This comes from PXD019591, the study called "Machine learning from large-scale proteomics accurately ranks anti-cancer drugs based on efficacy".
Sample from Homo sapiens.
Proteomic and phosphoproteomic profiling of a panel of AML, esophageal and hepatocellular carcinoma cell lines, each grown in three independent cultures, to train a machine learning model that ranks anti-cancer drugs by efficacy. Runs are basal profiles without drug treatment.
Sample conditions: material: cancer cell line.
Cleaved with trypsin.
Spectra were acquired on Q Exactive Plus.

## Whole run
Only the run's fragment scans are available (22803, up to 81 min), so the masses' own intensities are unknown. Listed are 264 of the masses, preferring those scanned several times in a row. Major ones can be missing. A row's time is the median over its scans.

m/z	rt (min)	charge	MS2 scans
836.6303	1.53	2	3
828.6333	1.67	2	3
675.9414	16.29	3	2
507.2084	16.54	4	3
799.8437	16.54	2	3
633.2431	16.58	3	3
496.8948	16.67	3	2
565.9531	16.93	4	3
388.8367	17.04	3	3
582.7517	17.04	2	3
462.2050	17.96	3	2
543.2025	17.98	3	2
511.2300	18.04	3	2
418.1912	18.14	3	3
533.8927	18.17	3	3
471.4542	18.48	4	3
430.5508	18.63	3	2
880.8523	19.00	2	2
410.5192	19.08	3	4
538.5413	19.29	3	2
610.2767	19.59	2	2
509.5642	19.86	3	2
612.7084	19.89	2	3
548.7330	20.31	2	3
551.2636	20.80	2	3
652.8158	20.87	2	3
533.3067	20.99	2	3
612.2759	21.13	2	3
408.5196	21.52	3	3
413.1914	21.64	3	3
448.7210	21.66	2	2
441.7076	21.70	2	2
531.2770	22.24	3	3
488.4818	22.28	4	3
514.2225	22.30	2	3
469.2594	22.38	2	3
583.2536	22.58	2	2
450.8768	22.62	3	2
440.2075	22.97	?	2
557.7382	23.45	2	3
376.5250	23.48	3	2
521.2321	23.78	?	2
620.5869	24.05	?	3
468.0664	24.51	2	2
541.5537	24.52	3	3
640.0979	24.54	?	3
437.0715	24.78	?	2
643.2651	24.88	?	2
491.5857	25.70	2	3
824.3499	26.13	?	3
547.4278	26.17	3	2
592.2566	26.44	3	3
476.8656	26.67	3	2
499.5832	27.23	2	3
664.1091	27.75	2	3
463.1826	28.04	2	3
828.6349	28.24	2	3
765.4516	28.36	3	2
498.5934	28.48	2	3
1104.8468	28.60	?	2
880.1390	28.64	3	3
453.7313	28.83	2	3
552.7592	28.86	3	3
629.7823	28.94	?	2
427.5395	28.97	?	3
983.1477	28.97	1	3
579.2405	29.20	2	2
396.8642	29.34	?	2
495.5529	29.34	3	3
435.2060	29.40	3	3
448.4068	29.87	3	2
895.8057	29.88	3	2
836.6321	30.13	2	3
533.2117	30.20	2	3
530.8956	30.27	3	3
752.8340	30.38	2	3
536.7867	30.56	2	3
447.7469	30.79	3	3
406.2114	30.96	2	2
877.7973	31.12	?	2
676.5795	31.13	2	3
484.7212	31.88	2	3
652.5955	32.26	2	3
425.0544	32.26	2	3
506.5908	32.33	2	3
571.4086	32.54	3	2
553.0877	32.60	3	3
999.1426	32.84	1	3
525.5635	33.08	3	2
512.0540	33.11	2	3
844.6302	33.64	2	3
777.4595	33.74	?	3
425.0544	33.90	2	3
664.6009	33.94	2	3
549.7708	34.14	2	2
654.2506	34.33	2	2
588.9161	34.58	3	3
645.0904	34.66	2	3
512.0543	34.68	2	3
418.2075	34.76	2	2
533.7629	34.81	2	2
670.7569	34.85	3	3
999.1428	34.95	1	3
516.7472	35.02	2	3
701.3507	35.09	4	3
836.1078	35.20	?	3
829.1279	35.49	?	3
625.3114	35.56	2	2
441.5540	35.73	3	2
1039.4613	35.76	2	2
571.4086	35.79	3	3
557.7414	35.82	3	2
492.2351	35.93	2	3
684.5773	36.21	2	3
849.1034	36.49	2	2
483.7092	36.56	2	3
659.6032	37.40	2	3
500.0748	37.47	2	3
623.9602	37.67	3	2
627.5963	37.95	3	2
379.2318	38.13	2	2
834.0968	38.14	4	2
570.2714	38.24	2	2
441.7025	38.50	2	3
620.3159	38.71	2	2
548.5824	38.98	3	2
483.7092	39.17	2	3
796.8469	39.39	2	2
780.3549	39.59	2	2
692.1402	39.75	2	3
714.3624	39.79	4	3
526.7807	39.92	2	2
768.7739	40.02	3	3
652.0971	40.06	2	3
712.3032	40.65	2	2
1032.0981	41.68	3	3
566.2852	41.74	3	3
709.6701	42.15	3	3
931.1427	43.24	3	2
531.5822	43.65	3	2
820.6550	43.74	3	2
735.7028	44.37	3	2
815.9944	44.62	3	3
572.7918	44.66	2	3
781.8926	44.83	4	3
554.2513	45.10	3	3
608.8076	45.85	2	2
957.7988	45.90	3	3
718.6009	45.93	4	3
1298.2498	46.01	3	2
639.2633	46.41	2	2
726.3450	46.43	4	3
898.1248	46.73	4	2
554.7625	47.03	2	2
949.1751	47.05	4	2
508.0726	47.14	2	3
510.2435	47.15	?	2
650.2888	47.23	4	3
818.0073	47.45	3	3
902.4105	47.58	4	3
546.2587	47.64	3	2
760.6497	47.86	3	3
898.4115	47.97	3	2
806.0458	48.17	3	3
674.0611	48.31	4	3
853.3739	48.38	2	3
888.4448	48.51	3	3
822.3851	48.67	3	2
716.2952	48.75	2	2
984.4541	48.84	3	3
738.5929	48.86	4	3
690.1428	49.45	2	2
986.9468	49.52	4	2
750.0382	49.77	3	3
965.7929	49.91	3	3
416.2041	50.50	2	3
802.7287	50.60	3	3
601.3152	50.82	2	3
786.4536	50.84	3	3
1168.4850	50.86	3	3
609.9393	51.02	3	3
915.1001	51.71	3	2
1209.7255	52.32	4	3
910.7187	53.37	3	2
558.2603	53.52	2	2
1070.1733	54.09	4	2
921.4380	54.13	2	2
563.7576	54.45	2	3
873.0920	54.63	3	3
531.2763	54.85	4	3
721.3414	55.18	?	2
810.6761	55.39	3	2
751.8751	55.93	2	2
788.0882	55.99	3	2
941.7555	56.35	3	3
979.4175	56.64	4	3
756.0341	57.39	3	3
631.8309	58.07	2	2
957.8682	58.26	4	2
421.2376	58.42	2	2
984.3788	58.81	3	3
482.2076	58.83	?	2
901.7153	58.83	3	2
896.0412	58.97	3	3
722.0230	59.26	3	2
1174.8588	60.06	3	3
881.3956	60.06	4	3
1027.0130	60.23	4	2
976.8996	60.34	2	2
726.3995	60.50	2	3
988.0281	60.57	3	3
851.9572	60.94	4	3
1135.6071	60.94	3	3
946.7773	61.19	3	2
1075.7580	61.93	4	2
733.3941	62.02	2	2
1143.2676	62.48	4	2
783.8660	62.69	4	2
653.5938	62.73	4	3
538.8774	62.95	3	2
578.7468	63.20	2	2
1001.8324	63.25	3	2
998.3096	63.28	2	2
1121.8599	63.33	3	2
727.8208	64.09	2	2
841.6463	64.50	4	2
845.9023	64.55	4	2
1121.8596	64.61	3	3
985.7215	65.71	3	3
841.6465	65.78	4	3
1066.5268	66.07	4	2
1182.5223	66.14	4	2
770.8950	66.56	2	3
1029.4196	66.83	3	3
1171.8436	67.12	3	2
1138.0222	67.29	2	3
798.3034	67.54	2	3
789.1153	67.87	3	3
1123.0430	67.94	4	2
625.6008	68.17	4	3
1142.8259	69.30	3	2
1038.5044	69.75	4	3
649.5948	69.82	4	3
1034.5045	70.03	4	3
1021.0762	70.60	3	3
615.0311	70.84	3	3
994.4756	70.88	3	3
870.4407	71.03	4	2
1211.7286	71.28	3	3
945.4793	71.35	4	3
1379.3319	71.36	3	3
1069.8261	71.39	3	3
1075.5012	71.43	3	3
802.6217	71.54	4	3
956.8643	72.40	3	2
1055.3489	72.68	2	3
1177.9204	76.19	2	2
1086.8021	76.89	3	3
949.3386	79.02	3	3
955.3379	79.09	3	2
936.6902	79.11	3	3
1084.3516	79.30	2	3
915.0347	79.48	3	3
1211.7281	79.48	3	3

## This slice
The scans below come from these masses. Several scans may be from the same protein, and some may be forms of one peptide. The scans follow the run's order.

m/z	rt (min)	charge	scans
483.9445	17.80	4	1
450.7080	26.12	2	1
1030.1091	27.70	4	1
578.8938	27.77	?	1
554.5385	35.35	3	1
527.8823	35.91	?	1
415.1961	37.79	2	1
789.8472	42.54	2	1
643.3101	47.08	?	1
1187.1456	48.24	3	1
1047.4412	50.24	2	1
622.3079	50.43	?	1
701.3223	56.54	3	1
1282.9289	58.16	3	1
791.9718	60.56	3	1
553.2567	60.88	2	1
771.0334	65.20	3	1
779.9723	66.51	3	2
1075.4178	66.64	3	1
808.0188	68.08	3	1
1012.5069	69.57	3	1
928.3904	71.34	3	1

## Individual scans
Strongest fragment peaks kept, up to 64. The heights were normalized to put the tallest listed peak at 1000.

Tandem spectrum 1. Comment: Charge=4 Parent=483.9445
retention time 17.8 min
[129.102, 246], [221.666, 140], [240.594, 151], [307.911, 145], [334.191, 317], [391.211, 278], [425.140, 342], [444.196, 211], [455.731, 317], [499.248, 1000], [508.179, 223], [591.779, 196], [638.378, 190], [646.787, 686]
What it could be:
1) HDDGT(ph)QSDSENAGAHRR | 0.50
2) HDDGTQS(ph)DSENAGAHRR | 0.35
Source protein: Centrosomal protein of 170 kDa (CEP170, Q5SW79)
Peak labels under the best match: {"334.191": "y6++", "391.211": "y7++", "425.140": "b4", "455.731": "y8++", "499.248": "y9++", "508.179": "b5-H3PO4"}

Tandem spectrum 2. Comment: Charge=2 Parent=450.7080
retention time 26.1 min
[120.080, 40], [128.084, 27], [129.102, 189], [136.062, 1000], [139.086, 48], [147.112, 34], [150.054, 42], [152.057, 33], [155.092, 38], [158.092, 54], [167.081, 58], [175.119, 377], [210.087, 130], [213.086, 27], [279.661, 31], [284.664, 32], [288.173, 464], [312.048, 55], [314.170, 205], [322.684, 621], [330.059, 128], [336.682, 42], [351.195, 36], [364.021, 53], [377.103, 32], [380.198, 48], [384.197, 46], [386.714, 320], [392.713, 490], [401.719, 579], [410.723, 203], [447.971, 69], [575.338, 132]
What it could be: not identified

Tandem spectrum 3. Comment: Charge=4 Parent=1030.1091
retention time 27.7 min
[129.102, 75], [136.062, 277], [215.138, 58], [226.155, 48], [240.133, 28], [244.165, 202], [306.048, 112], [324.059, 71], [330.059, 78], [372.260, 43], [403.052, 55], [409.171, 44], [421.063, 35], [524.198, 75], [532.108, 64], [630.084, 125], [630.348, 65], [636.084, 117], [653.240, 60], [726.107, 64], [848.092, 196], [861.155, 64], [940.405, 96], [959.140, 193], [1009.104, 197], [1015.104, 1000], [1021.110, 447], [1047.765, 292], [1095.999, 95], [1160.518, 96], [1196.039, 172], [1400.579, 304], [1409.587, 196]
What it could be: no peptide assigned

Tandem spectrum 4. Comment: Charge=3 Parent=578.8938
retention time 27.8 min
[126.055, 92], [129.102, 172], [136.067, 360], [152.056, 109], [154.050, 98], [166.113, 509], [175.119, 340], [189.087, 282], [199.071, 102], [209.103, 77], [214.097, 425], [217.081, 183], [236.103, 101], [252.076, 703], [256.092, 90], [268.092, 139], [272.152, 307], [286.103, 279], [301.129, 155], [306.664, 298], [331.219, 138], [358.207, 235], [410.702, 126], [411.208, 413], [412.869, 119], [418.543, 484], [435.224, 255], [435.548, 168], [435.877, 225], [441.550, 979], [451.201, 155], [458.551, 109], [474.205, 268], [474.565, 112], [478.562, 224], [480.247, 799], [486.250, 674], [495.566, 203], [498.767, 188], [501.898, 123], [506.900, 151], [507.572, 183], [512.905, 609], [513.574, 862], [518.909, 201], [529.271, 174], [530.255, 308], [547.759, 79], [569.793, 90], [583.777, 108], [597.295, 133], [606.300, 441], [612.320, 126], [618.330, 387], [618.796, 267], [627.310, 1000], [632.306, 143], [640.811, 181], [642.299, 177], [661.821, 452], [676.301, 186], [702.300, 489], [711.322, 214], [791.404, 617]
What it could be:
1) SES(ph)PC(cam)LRDS(ph)PDRR | 0.95
Source protein: DNA-binding protein SATB2 (SATB2, Q9UPW6)
Peak labels: {"166.113": "y2++", "175.119": "y1", "189.087": "a2", "199.071": "b2-H2O", "217.081": "b2", "272.152": "y4++", "286.103": "b3-H3PO4", "306.664": "y5-H3PO4++", "331.219": "y2", "451.201": "y10+++", "498.767": "y8-H3PO4++", "547.759": "y8++", "612.320": "y5-H3PO4", "627.310": "y10-H3PO4++", "642.299": "int. PC(cam)LRD", "676.301": "y10++"}

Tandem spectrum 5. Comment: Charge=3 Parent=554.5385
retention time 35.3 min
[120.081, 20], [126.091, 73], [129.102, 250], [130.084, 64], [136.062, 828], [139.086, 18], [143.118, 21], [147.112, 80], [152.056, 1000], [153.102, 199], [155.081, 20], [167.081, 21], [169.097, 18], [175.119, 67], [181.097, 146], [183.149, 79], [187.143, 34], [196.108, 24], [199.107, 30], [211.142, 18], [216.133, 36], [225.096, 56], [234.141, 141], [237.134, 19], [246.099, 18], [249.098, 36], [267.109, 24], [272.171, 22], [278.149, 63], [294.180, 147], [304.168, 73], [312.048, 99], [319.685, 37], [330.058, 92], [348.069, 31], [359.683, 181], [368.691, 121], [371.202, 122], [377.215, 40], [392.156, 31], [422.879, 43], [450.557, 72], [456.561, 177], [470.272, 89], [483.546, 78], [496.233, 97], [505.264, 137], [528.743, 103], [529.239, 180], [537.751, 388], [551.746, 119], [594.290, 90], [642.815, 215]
What it could be:
1) T(ph)PLT(ph)S(ph)ADEHVHSK | 0.95
Source protein: Centrosomal protein of 170 kDa (CEP170, Q5SW79)
Peak labels: {"129.102": "y1-H2O", "130.084": "y1-NH3", "147.112": "y1", "181.097": "b2-H3PO4", "216.133": "y2-H2O", "234.141": "y2", "294.180": "b3-H3PO4", "304.168": "y5++", "359.683": "y6-H2O++", "368.691": "y6++", "371.202": "y3", "392.156": "b3", "470.272": "y4", "496.233": "y9-H3PO4++"}

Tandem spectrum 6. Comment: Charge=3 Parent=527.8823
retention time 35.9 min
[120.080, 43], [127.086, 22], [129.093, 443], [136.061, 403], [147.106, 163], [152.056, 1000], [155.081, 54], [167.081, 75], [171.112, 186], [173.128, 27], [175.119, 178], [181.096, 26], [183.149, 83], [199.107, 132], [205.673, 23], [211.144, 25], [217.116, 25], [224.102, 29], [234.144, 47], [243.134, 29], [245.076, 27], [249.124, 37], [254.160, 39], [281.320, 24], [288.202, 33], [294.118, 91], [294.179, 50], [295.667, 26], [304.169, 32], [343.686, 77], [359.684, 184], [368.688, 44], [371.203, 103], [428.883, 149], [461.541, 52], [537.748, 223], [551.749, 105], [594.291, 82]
What it could be:
1) T(ph)PLTS(ph)ADEHVHSK | 0.45
2) T(ph)PLT(ph)SADEHVHSK | 0.30
3) TPLT(ph)S(ph)ADEHVHSK | 0.15
Source protein: Centrosomal protein of 170 kDa (CEP170, Q5SW79)
Peak labels under the best match: {"181.096": "b2-H3PO4", "217.116": "y2-NH3", "234.144": "y2", "294.179": "b3-H3PO4", "304.169": "y5++", "359.684": "y6-H2O++", "368.688": "y6++", "371.203": "y3"}

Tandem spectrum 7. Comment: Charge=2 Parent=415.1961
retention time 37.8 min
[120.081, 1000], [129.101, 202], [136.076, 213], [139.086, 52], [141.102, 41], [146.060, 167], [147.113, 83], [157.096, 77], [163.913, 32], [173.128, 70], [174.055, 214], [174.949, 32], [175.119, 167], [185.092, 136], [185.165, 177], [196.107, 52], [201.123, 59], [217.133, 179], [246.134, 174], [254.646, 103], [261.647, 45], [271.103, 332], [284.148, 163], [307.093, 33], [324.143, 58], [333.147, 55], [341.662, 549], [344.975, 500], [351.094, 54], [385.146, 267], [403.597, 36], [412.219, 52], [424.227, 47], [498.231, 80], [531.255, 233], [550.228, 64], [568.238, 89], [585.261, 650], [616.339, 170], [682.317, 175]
What it could be:
1) FPSINHD | 0.99
Source protein: CTP synthase 1 (CTPS1, P17812)
Peak labels: {"120.081": "imm. F", "157.096": "int. PS-CO", "173.128": "int. SI-CO", "185.092": "int. PS", "201.123": "int. SI", "217.133": "a2", "271.103": "y2", "333.147": "y6-NH3++", "341.662": "y6++", "385.146": "y3", "412.219": "int. PSIN", "498.231": "y4", "568.238": "y5-NH3", "585.261": "y5", "682.317": "y6"}

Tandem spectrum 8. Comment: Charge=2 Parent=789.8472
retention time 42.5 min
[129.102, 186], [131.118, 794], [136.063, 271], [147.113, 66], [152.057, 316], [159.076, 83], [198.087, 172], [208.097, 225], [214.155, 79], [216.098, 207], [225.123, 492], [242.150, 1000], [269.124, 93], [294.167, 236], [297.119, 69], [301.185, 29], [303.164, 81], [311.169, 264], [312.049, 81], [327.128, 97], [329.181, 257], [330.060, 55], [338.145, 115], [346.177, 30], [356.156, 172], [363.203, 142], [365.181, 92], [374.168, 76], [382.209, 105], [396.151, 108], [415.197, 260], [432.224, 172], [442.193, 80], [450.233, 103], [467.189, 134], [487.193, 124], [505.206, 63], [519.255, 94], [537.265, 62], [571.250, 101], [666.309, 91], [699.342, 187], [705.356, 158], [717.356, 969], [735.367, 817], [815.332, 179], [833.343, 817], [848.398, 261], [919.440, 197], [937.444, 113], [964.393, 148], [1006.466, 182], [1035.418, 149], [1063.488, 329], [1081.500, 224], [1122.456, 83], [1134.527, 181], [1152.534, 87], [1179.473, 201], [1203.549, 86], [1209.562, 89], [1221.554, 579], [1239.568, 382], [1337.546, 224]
What it could be:
1) LQSAGSAMPTSSS(ph)FK | 0.75
2) LQSAGSAMPTSS(ph)SFK | 0.15
3) LQSAGSAMPTS(ph)SSFK | 0.05
Source protein: Centrosomal protein of 170 kDa (CEP170, Q5SW79)
Peak labels under the best match: {"129.102": "y1-H2O", "147.113": "y1", "159.076": "int. SA", "198.087": "int. QS-H2O", "214.155": "a2", "216.098": "int. QS", "225.123": "b2-NH3", "242.150": "b2", "301.185": "a3", "311.169": "b3-H2O", "329.181": "b3", "363.203": "y3-H3PO4", "382.209": "b4-H2O", "450.233": "y4-H3PO4", "537.265": "y5-H3PO4", "735.367": "y7-H3PO4", "815.332": "y7-H2O", "833.343": "y7", "937.444": "y9-H3PO4", "1035.418": "y9", "1081.500": "y11-H3PO4", "1122.456": "y10", "1152.534": "y12-H3PO4", "1179.473": "y11", "1239.568": "y13-H3PO4", "1337.546": "y13"}

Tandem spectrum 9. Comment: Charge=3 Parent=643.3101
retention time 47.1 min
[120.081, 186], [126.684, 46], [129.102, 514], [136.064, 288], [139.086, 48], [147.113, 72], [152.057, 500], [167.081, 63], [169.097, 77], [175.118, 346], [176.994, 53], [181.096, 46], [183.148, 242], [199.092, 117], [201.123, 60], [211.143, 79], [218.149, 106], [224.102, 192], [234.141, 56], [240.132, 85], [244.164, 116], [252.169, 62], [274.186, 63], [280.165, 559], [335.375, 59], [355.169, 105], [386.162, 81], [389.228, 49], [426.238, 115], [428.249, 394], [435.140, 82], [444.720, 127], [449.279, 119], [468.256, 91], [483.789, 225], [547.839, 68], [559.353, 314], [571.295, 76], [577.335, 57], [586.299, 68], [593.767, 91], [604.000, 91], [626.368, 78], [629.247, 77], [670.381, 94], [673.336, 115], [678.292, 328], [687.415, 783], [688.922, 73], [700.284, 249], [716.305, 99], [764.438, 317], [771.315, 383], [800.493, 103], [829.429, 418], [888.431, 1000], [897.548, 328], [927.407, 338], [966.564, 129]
What it could be:
1) HVS(ph)PAGAAVGIPLSEDEAK | 0.90
Source protein: Bifunctional purine biosynthesis protein ATIC (ATIC, P31939)
Peak labels: {"129.102": "y1-H2O", "147.113": "y1", "201.123": "y2-NH3", "218.149": "y2", "386.162": "b8++", "444.720": "y8++", "629.247": "b6", "673.336": "b8-H3PO4", "678.292": "y6", "700.284": "b7", "771.315": "b8", "829.429": "b10-H3PO4", "888.431": "y8", "927.407": "b10"}

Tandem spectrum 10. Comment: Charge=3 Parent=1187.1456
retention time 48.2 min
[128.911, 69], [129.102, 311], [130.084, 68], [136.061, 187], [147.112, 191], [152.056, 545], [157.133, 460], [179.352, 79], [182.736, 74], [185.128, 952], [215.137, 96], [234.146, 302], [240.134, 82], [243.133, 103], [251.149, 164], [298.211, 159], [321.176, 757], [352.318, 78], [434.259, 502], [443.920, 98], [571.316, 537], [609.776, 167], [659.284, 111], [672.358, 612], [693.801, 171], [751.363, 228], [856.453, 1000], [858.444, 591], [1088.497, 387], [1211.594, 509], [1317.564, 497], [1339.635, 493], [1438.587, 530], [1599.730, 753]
What it could be:
1) IALESEGRPEEQMESDNC(cam)S(ph)GGDDDWTHLSSK | 0.90
2) IALESEGRPEEQMES(ph)DNC(cam)SGGDDDWTHLSSK | 0.10
Source protein: Sequestosome-1 (SQSTM1, Q13501)
Peak labels under the best match: {"129.102": "y1-H2O", "130.084": "y1-NH3", "147.112": "y1", "157.133": "a2", "185.128": "b2", "215.137": "int. LE-CO", "234.146": "y2", "243.133": "int. LE", "251.149": "int. HL", "298.211": "b3", "321.176": "y3", "434.259": "y4", "571.316": "y5", "659.284": "y12++", "672.358": "y6", "693.801": "y13-H3PO4++", "856.453": "b8", "858.444": "y7", "1088.497": "y9", "1211.594": "b11", "1317.564": "y12", "1339.635": "b12", "1599.730": "b14"}

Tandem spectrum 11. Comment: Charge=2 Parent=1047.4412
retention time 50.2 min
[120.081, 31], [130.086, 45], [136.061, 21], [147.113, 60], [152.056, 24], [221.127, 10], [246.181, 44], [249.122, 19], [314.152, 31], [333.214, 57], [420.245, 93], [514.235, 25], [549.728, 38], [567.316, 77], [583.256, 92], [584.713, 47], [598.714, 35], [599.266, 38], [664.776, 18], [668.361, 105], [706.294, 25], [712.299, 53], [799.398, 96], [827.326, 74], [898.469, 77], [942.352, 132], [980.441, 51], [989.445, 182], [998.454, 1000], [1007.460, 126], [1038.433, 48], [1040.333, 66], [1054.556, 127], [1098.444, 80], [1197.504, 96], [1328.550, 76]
What it could be:
1) AGDRNS(ph)EDDGVVMTFSSVK | 0.99
Source protein: Protein AATF (AATF, Q9NY61)
Peak labels: {"120.081": "imm. F", "130.086": "y1-NH3", "147.113": "y1", "221.127": "int. TF-CO", "246.181": "y2", "249.122": "int. TF", "333.214": "y3", "420.245": "y4", "514.235": "b5", "549.728": "b11-H3PO4++", "567.316": "y5", "583.256": "b6-H3PO4", "598.714": "b11++", "599.266": "b12-H3PO4++", "664.776": "b13-H3PO4++", "668.361": "y6", "712.299": "b7-H3PO4", "799.398": "y7", "827.326": "b8-H3PO4", "898.469": "y8", "942.352": "b9-H3PO4", "998.454": "prec-H3PO4++", "1038.433": "prec-H2O++", "1040.333": "b9", "1054.556": "y10", "1098.444": "b11-H3PO4", "1197.504": "b12-H3PO4", "1328.550": "b13-H3PO4"}

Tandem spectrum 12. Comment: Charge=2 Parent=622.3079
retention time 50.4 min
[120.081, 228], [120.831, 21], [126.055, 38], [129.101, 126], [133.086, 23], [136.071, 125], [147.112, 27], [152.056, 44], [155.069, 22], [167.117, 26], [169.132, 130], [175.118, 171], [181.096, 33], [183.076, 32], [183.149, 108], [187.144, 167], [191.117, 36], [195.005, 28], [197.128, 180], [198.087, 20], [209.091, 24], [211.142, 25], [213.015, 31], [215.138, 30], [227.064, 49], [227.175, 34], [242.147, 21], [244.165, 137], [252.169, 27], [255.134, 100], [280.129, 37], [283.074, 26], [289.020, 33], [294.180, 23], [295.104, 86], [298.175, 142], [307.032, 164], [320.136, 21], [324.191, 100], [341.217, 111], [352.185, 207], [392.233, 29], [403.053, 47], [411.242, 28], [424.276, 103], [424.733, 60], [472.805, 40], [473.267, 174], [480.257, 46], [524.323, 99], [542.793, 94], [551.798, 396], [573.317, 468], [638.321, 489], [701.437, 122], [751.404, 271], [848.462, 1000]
What it could be:
1) T(ph)LTPISAAYAR | 0.90
2) TLT(ph)PISAAYAR | 0.10
Source protein: Bifunctional purine biosynthesis protein ATIC (ATIC, P31939)
Peak labels under the best match: {"175.118": "y1", "183.149": "int. PI-CO", "187.144": "int. LT-CO", "197.128": "b2-H3PO4", "211.142": "int. PI", "215.138": "int. LT", "295.104": "b2", "298.175": "b3-H3PO4", "424.733": "y8++", "480.257": "y4", "573.317": "prec-H3PO4++", "638.321": "y6", "751.404": "y7", "848.462": "y8"}

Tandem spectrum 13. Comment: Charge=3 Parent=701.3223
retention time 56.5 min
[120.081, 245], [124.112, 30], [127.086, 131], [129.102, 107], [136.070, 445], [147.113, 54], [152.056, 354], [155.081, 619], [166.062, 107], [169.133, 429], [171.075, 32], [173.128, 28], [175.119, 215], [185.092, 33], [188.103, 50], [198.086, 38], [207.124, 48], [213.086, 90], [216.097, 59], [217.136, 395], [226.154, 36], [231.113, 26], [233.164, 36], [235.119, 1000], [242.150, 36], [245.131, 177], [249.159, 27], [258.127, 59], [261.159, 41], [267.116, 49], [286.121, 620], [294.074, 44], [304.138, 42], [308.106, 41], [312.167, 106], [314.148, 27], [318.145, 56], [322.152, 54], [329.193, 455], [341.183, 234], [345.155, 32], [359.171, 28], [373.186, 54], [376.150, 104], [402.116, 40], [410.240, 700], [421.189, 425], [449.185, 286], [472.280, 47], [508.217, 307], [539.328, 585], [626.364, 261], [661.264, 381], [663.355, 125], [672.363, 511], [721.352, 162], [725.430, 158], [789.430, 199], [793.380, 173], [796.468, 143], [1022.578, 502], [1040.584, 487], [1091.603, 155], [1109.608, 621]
What it could be:
1) PGMYPDPHS(ph)PFAVSPIPGR | 0.99
Source protein: ETS translocation variant 3 (ETV3, P41162)
Peak labels: {"120.081": "imm. F", "127.086": "a2", "155.081": "b2", "175.119": "y1", "185.092": "int. SP", "207.124": "int. PH-CO", "213.086": "int. PD", "235.119": "int. PH", "258.127": "a3", "286.121": "b3", "312.167": "y3-NH3", "329.193": "y3", "376.150": "int. YPD", "402.116": "int. PHS(ph)", "421.189": "a4", "449.185": "b4", "539.328": "y5", "626.364": "y6", "661.264": "b6", "672.363": "y13-H3PO4++", "721.352": "y13++", "725.430": "y7", "796.468": "y8", "1022.578": "y10-H2O", "1040.584": "y10", "1109.608": "y11-H3PO4"}

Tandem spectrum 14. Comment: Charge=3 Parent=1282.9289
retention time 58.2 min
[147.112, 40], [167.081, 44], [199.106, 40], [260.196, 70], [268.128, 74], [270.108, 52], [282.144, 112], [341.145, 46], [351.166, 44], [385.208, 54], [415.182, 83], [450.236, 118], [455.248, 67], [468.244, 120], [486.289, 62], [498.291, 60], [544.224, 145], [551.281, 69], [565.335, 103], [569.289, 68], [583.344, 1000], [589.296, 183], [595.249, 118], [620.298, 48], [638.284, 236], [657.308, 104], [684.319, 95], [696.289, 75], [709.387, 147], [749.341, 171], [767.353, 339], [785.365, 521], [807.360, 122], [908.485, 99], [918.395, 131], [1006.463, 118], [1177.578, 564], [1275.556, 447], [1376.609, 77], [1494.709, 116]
What it could be:
1) TDTPPSSVPTSVISTPSTEEIQSETPGDAQGS(ph)PPELK | 0.90
Source protein: Chromatin assembly factor 1 subunit B (CHAF1B, Q13112)
Peak labels: {"147.112": "y1", "199.106": "int. TP", "260.196": "y2", "270.108": "int. PGD", "282.144": "int. PPS", "341.145": "int. PGDA", "385.208": "int. SVPT", "415.182": "b4", "468.244": "int. PPSSV", "486.289": "y4", "498.291": "int. PTSVI", "544.224": "int. PSTEE", "565.335": "y5-H2O", "569.289": "int. PSSVPT", "583.344": "y5", "589.296": "y12-H3PO4++", "638.284": "y12++", "657.308": "int. PSTEEI", "709.387": "y7-H3PO4", "767.353": "b8-H2O", "785.365": "b8", "807.360": "y7", "908.485": "y9-H3PO4", "918.395": "y8-NH3", "1006.463": "y9", "1177.578": "y12-H3PO4", "1275.556": "y12", "1376.609": "y13", "1494.709": "y15-H3PO4"}

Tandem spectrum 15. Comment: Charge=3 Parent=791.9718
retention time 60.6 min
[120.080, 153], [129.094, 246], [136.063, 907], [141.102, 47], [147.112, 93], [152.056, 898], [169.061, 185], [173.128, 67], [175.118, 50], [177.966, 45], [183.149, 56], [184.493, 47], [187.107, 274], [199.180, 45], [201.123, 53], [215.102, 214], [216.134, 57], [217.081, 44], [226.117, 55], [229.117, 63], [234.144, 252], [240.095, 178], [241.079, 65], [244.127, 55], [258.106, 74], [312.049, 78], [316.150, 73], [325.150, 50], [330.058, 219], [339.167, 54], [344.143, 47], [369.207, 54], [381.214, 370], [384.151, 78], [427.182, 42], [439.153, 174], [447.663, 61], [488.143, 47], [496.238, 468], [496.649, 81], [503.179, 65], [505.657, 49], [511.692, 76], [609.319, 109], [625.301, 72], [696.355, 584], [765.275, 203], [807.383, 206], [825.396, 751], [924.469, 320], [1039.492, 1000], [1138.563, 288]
What it could be:
1) GQES(ph)S(ph)SDQEQVDVESIDFSK | 0.40
2) GQES(ph)SS(ph)DQEQVDVESIDFSK | 0.35
3) GQESS(ph)S(ph)DQEQVDVESIDFSK | 0.20
Source protein: Chromosome alignment-maintaining phosphoprotein 1 (CHAMP1, Q96JM3)
Peak labels under the best match: {"120.080": "imm. F", "147.112": "y1", "169.061": "b2-NH3", "173.128": "int. SI-CO", "187.107": "int. VD-CO", "201.123": "int. SI", "215.102": "int. VD", "216.134": "y2-H2O", "217.081": "int. ES", "229.117": "int. VE", "234.144": "y2", "240.095": "int. QE-H2O", "258.106": "int. QE", "316.150": "int. VES", "344.143": "int. DVE", "381.214": "y3", "384.151": "b4-H3PO4", "496.238": "y4", "609.319": "y5", "625.301": "y11-NH3++", "696.355": "y6", "807.383": "y7-H2O", "825.396": "y7", "924.469": "y8", "1039.492": "y9", "1138.563": "y10"}

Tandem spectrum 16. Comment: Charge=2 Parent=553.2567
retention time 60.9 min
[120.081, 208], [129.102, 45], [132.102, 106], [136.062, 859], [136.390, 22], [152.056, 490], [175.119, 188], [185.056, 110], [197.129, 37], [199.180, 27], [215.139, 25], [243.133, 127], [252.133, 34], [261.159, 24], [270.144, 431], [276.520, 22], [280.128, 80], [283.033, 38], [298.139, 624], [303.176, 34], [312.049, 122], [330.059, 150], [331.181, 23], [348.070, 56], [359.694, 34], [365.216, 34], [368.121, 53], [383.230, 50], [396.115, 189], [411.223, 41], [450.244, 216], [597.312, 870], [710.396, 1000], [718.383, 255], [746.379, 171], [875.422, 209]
What it could be:
1) S(ph)DIIFFQR | 0.99
Source protein: Interleukin-18 (IL18, Q14116)
Peak labels: {"120.081": "imm. F", "175.119": "y1", "185.056": "b2-H3PO4", "261.159": "int. IF", "283.033": "b2", "298.139": "b3-H3PO4", "303.176": "y2", "368.121": "a3", "396.115": "b3", "411.223": "b4-H3PO4", "450.244": "y3", "597.312": "y4", "710.396": "y5"}

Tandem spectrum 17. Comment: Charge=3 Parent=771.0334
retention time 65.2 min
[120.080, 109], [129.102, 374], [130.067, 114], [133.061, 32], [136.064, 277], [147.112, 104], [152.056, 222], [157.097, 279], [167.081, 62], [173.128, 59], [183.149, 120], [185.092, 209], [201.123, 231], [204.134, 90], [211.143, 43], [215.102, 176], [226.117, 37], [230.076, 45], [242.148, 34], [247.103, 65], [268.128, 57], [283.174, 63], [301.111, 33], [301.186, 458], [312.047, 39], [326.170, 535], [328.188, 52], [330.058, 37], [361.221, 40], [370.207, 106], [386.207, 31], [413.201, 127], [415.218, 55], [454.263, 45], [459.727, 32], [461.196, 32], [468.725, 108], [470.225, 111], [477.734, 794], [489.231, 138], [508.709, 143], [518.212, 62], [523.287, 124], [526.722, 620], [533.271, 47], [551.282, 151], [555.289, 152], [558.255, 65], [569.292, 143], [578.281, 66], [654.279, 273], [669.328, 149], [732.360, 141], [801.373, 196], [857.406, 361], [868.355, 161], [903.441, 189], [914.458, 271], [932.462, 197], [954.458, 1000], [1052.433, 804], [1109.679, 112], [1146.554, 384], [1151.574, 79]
What it could be:
1) VGSPLDYSLVDLPSTNGQS(ph)PGK | 0.99
Source protein: Remodeling and spacing factor 1 (RSF1, Q96T23)
Peak labels: {"129.102": "a2", "147.112": "y1", "157.097": "b2", "167.081": "int. SP-H2O", "173.128": "int. SL-CO", "183.149": "int. PL-CO", "185.092": "int. SP", "201.123": "int. SL", "204.134": "y2", "211.143": "int. PL", "215.102": "int. VD", "226.117": "b3-H2O", "283.174": "y3-H2O", "301.186": "y3", "326.170": "int. PLD", "328.188": "int. LVD", "370.207": "y4-H3PO4", "413.201": "int. SPLD", "415.218": "int. SLVD", "454.263": "b5", "477.734": "y10-H3PO4++", "489.231": "int. PLDY", "518.212": "y10-NH3++", "526.722": "y10++", "551.282": "b6-H2O", "555.289": "y6-H3PO4", "569.292": "b6", "669.328": "y7-H3PO4", "732.360": "b7", "801.373": "b8-H2O", "857.406": "y9-H3PO4", "868.355": "y8", "914.458": "b9-H2O", "932.462": "b9", "954.458": "y10-H3PO4", "1052.433": "y10", "1146.554": "b11"}

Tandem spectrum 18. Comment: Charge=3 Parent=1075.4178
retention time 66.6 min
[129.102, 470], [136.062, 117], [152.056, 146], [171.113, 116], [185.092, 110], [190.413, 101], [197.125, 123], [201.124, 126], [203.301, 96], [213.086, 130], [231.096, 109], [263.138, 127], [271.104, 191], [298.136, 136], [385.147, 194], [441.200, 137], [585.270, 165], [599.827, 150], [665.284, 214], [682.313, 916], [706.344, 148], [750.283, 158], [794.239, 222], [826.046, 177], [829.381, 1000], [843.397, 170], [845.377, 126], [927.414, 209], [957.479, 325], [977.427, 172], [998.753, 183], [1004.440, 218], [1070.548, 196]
What it could be: none found

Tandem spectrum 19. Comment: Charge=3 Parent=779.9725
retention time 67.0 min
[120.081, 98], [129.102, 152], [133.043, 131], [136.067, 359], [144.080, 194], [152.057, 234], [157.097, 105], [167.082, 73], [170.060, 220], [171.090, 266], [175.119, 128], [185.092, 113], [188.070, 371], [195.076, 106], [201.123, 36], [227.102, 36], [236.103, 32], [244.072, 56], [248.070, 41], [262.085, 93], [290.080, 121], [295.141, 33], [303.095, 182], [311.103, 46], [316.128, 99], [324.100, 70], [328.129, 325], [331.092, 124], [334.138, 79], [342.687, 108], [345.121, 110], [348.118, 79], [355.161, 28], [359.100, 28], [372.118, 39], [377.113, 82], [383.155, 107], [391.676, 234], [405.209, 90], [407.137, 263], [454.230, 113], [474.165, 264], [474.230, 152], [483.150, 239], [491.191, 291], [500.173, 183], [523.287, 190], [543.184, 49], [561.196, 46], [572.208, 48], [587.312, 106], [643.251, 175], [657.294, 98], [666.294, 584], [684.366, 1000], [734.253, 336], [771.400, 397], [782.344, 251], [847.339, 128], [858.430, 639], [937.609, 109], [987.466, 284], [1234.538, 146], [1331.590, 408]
What it could be: not identified

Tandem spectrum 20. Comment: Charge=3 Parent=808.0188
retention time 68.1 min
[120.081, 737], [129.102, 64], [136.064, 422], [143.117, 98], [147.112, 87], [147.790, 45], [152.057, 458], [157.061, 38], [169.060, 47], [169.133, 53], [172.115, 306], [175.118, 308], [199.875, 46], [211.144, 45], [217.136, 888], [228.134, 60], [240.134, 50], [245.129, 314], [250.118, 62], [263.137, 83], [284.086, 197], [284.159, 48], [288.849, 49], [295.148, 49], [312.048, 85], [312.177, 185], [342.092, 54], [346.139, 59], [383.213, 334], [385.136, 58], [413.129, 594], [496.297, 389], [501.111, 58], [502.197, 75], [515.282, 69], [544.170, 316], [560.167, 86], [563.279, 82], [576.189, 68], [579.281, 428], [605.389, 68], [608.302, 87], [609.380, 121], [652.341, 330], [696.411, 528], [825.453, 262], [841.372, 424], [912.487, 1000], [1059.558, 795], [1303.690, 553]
What it could be:
1) MLNSS(ph)FEDDPFFSESILAHR | 0.50
2) MLNS(ph)SFEDDPFFSESILAHR | 0.45
Source protein: Myeloid leukemia factor 1 (MLF1, P58340)
Peak labels under the best match: {"120.081": "imm. F", "175.118": "y1", "217.136": "a2", "228.134": "int. LN", "245.129": "b2", "295.148": "y2-NH3", "312.177": "y2", "383.213": "y3", "496.297": "y4", "609.380": "y5", "652.341": "y11++", "696.411": "y6", "825.453": "y7", "912.487": "y8", "1059.558": "y9"}

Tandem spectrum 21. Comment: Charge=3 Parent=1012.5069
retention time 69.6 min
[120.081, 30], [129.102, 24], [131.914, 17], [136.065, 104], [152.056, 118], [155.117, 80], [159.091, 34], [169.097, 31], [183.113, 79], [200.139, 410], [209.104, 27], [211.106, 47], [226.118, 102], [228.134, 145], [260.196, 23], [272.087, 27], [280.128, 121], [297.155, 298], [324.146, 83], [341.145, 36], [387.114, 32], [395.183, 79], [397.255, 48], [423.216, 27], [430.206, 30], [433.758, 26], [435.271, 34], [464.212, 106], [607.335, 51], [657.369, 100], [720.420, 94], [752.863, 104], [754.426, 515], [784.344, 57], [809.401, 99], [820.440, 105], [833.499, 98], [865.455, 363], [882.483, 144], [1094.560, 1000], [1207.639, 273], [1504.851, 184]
What it could be:
1) NLS(ph)SDDANVLVWHALLLPDQPPYHLK | 0.75
2) NLSS(ph)DDANVLVWHALLLPDQPPYHLK | 0.15
Source protein: Ubiquitin/ISG15-conjugating enzyme E2 L6 (UBE2L6, O14933)
Peak labels under the best match: {"129.102": "y1-H2O", "159.091": "imm. W", "200.139": "a2", "209.104": "int. HA", "211.106": "b2-NH3", "226.118": "int. QP", "228.134": "b2", "260.196": "y2", "297.155": "b3-H3PO4", "324.146": "int. WH", "341.145": "int. PDQ", "395.183": "int. WHA", "397.255": "y3", "423.216": "int. VWH", "435.271": "int. HALL", "657.369": "y5", "752.863": "b14-H3PO4++", "754.426": "y6", "809.401": "b15-H3PO4++", "865.455": "y7-NH3", "882.483": "y7", "1094.560": "y9", "1207.639": "y10", "1504.851": "y13"}

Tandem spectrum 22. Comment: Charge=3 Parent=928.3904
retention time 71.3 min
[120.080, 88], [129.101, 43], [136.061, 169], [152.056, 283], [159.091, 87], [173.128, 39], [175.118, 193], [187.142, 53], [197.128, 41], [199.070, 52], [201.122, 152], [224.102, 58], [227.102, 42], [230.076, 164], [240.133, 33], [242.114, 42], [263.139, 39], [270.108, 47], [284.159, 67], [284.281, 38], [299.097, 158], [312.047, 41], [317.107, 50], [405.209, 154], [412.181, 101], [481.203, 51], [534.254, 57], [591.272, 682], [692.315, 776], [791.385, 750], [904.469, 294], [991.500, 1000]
What it could be:
1) DNSISPES(ph)DVDTAS(ph)TISLVTGETER | 0.20
2) DNSISPESDVDT(ph)AS(ph)TISLVTGETER | 0.10
3) DNSISPESDVDTAS(ph)T(ph)ISLVTGETER | 0.10
4) DNSISPES(ph)DVDTAST(ph)ISLVTGETER | 0.10
Source protein: Centrosomal protein of 170 kDa (CEP170, Q5SW79), if the peptide is right
Peak labels under the best match: {"173.128": "int. SI-CO", "175.118": "y1", "201.122": "int. SI", "227.102": "int. PE", "230.076": "b2", "299.097": "b3-H2O", "317.107": "b3", "405.209": "y3", "412.181": "b4-H2O", "534.254": "y4", "591.272": "y5", "692.315": "y6", "791.385": "y7", "904.469": "y8", "991.500": "y9"}

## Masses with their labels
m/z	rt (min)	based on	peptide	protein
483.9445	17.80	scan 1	HDDGT(ph)QSDSENAGAHRR (site uncertain)	CEP170
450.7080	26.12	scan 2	unassigned	-
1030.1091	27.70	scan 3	unassigned	-
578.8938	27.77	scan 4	SES(ph)PC(cam)LRDS(ph)PDRR	SATB2
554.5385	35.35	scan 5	T(ph)PLT(ph)S(ph)ADEHVHSK	CEP170
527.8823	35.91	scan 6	T(ph)PLTS(ph)ADEHVHSK (site uncertain)	CEP170
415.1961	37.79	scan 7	FPSINHD	CTPS1
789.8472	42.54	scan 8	LQSAGSAMPTSSS(ph)FK (site uncertain)	CEP170
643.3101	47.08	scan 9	HVS(ph)PAGAAVGIPLSEDEAK	ATIC
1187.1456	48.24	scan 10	IALESEGRPEEQMESDNC(cam)S(ph)GGDDDWTHLSSK (site uncertain)	SQSTM1
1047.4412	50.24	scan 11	AGDRNS(ph)EDDGVVMTFSSVK	AATF
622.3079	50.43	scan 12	T(ph)LTPISAAYAR (site uncertain)	ATIC
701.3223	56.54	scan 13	PGMYPDPHS(ph)PFAVSPIPGR	ETV3
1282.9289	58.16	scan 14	TDTPPSSVPTSVISTPSTEEIQSETPGDAQGS(ph)PPELK	CHAF1B
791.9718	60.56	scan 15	GQES(ph)S(ph)SDQEQVDVESIDFSK (site uncertain)	CHAMP1
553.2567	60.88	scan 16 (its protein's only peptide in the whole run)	S(ph)DIIFFQR	IL18 (rests on one peptide)
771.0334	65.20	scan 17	VGSPLDYSLVDLPSTNGQS(ph)PGK	RSF1
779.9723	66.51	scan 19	unassigned	-
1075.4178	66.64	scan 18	unassigned	-
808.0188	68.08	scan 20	MLNSS(ph)FEDDPFFSESILAHR (site uncertain)	MLF1
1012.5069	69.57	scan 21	NLS(ph)SDDANVLVWHALLLPDQPPYHLK (site uncertain)	UBE2L6
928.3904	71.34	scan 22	DNSISPES(ph)DVDTAS(ph)TISLVTGETER (only a guess)	CEP170, if the peptide is right

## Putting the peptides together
- Scans 1, 5, 6 and 8: 3 peptides of Centrosomal protein of 170 kDa (CEP170, Q5SW79). These scans cover residues 373-389, 1055-1067 and 1268-1282 of its 1584 residues. Scan 22 may belong here too.
- Scans 9 and 12: 2 peptides of Bifunctional purine biosynthesis protein ATIC (ATIC, P31939). These scans cover residues 267-285 and 295-305 of its 592 residues.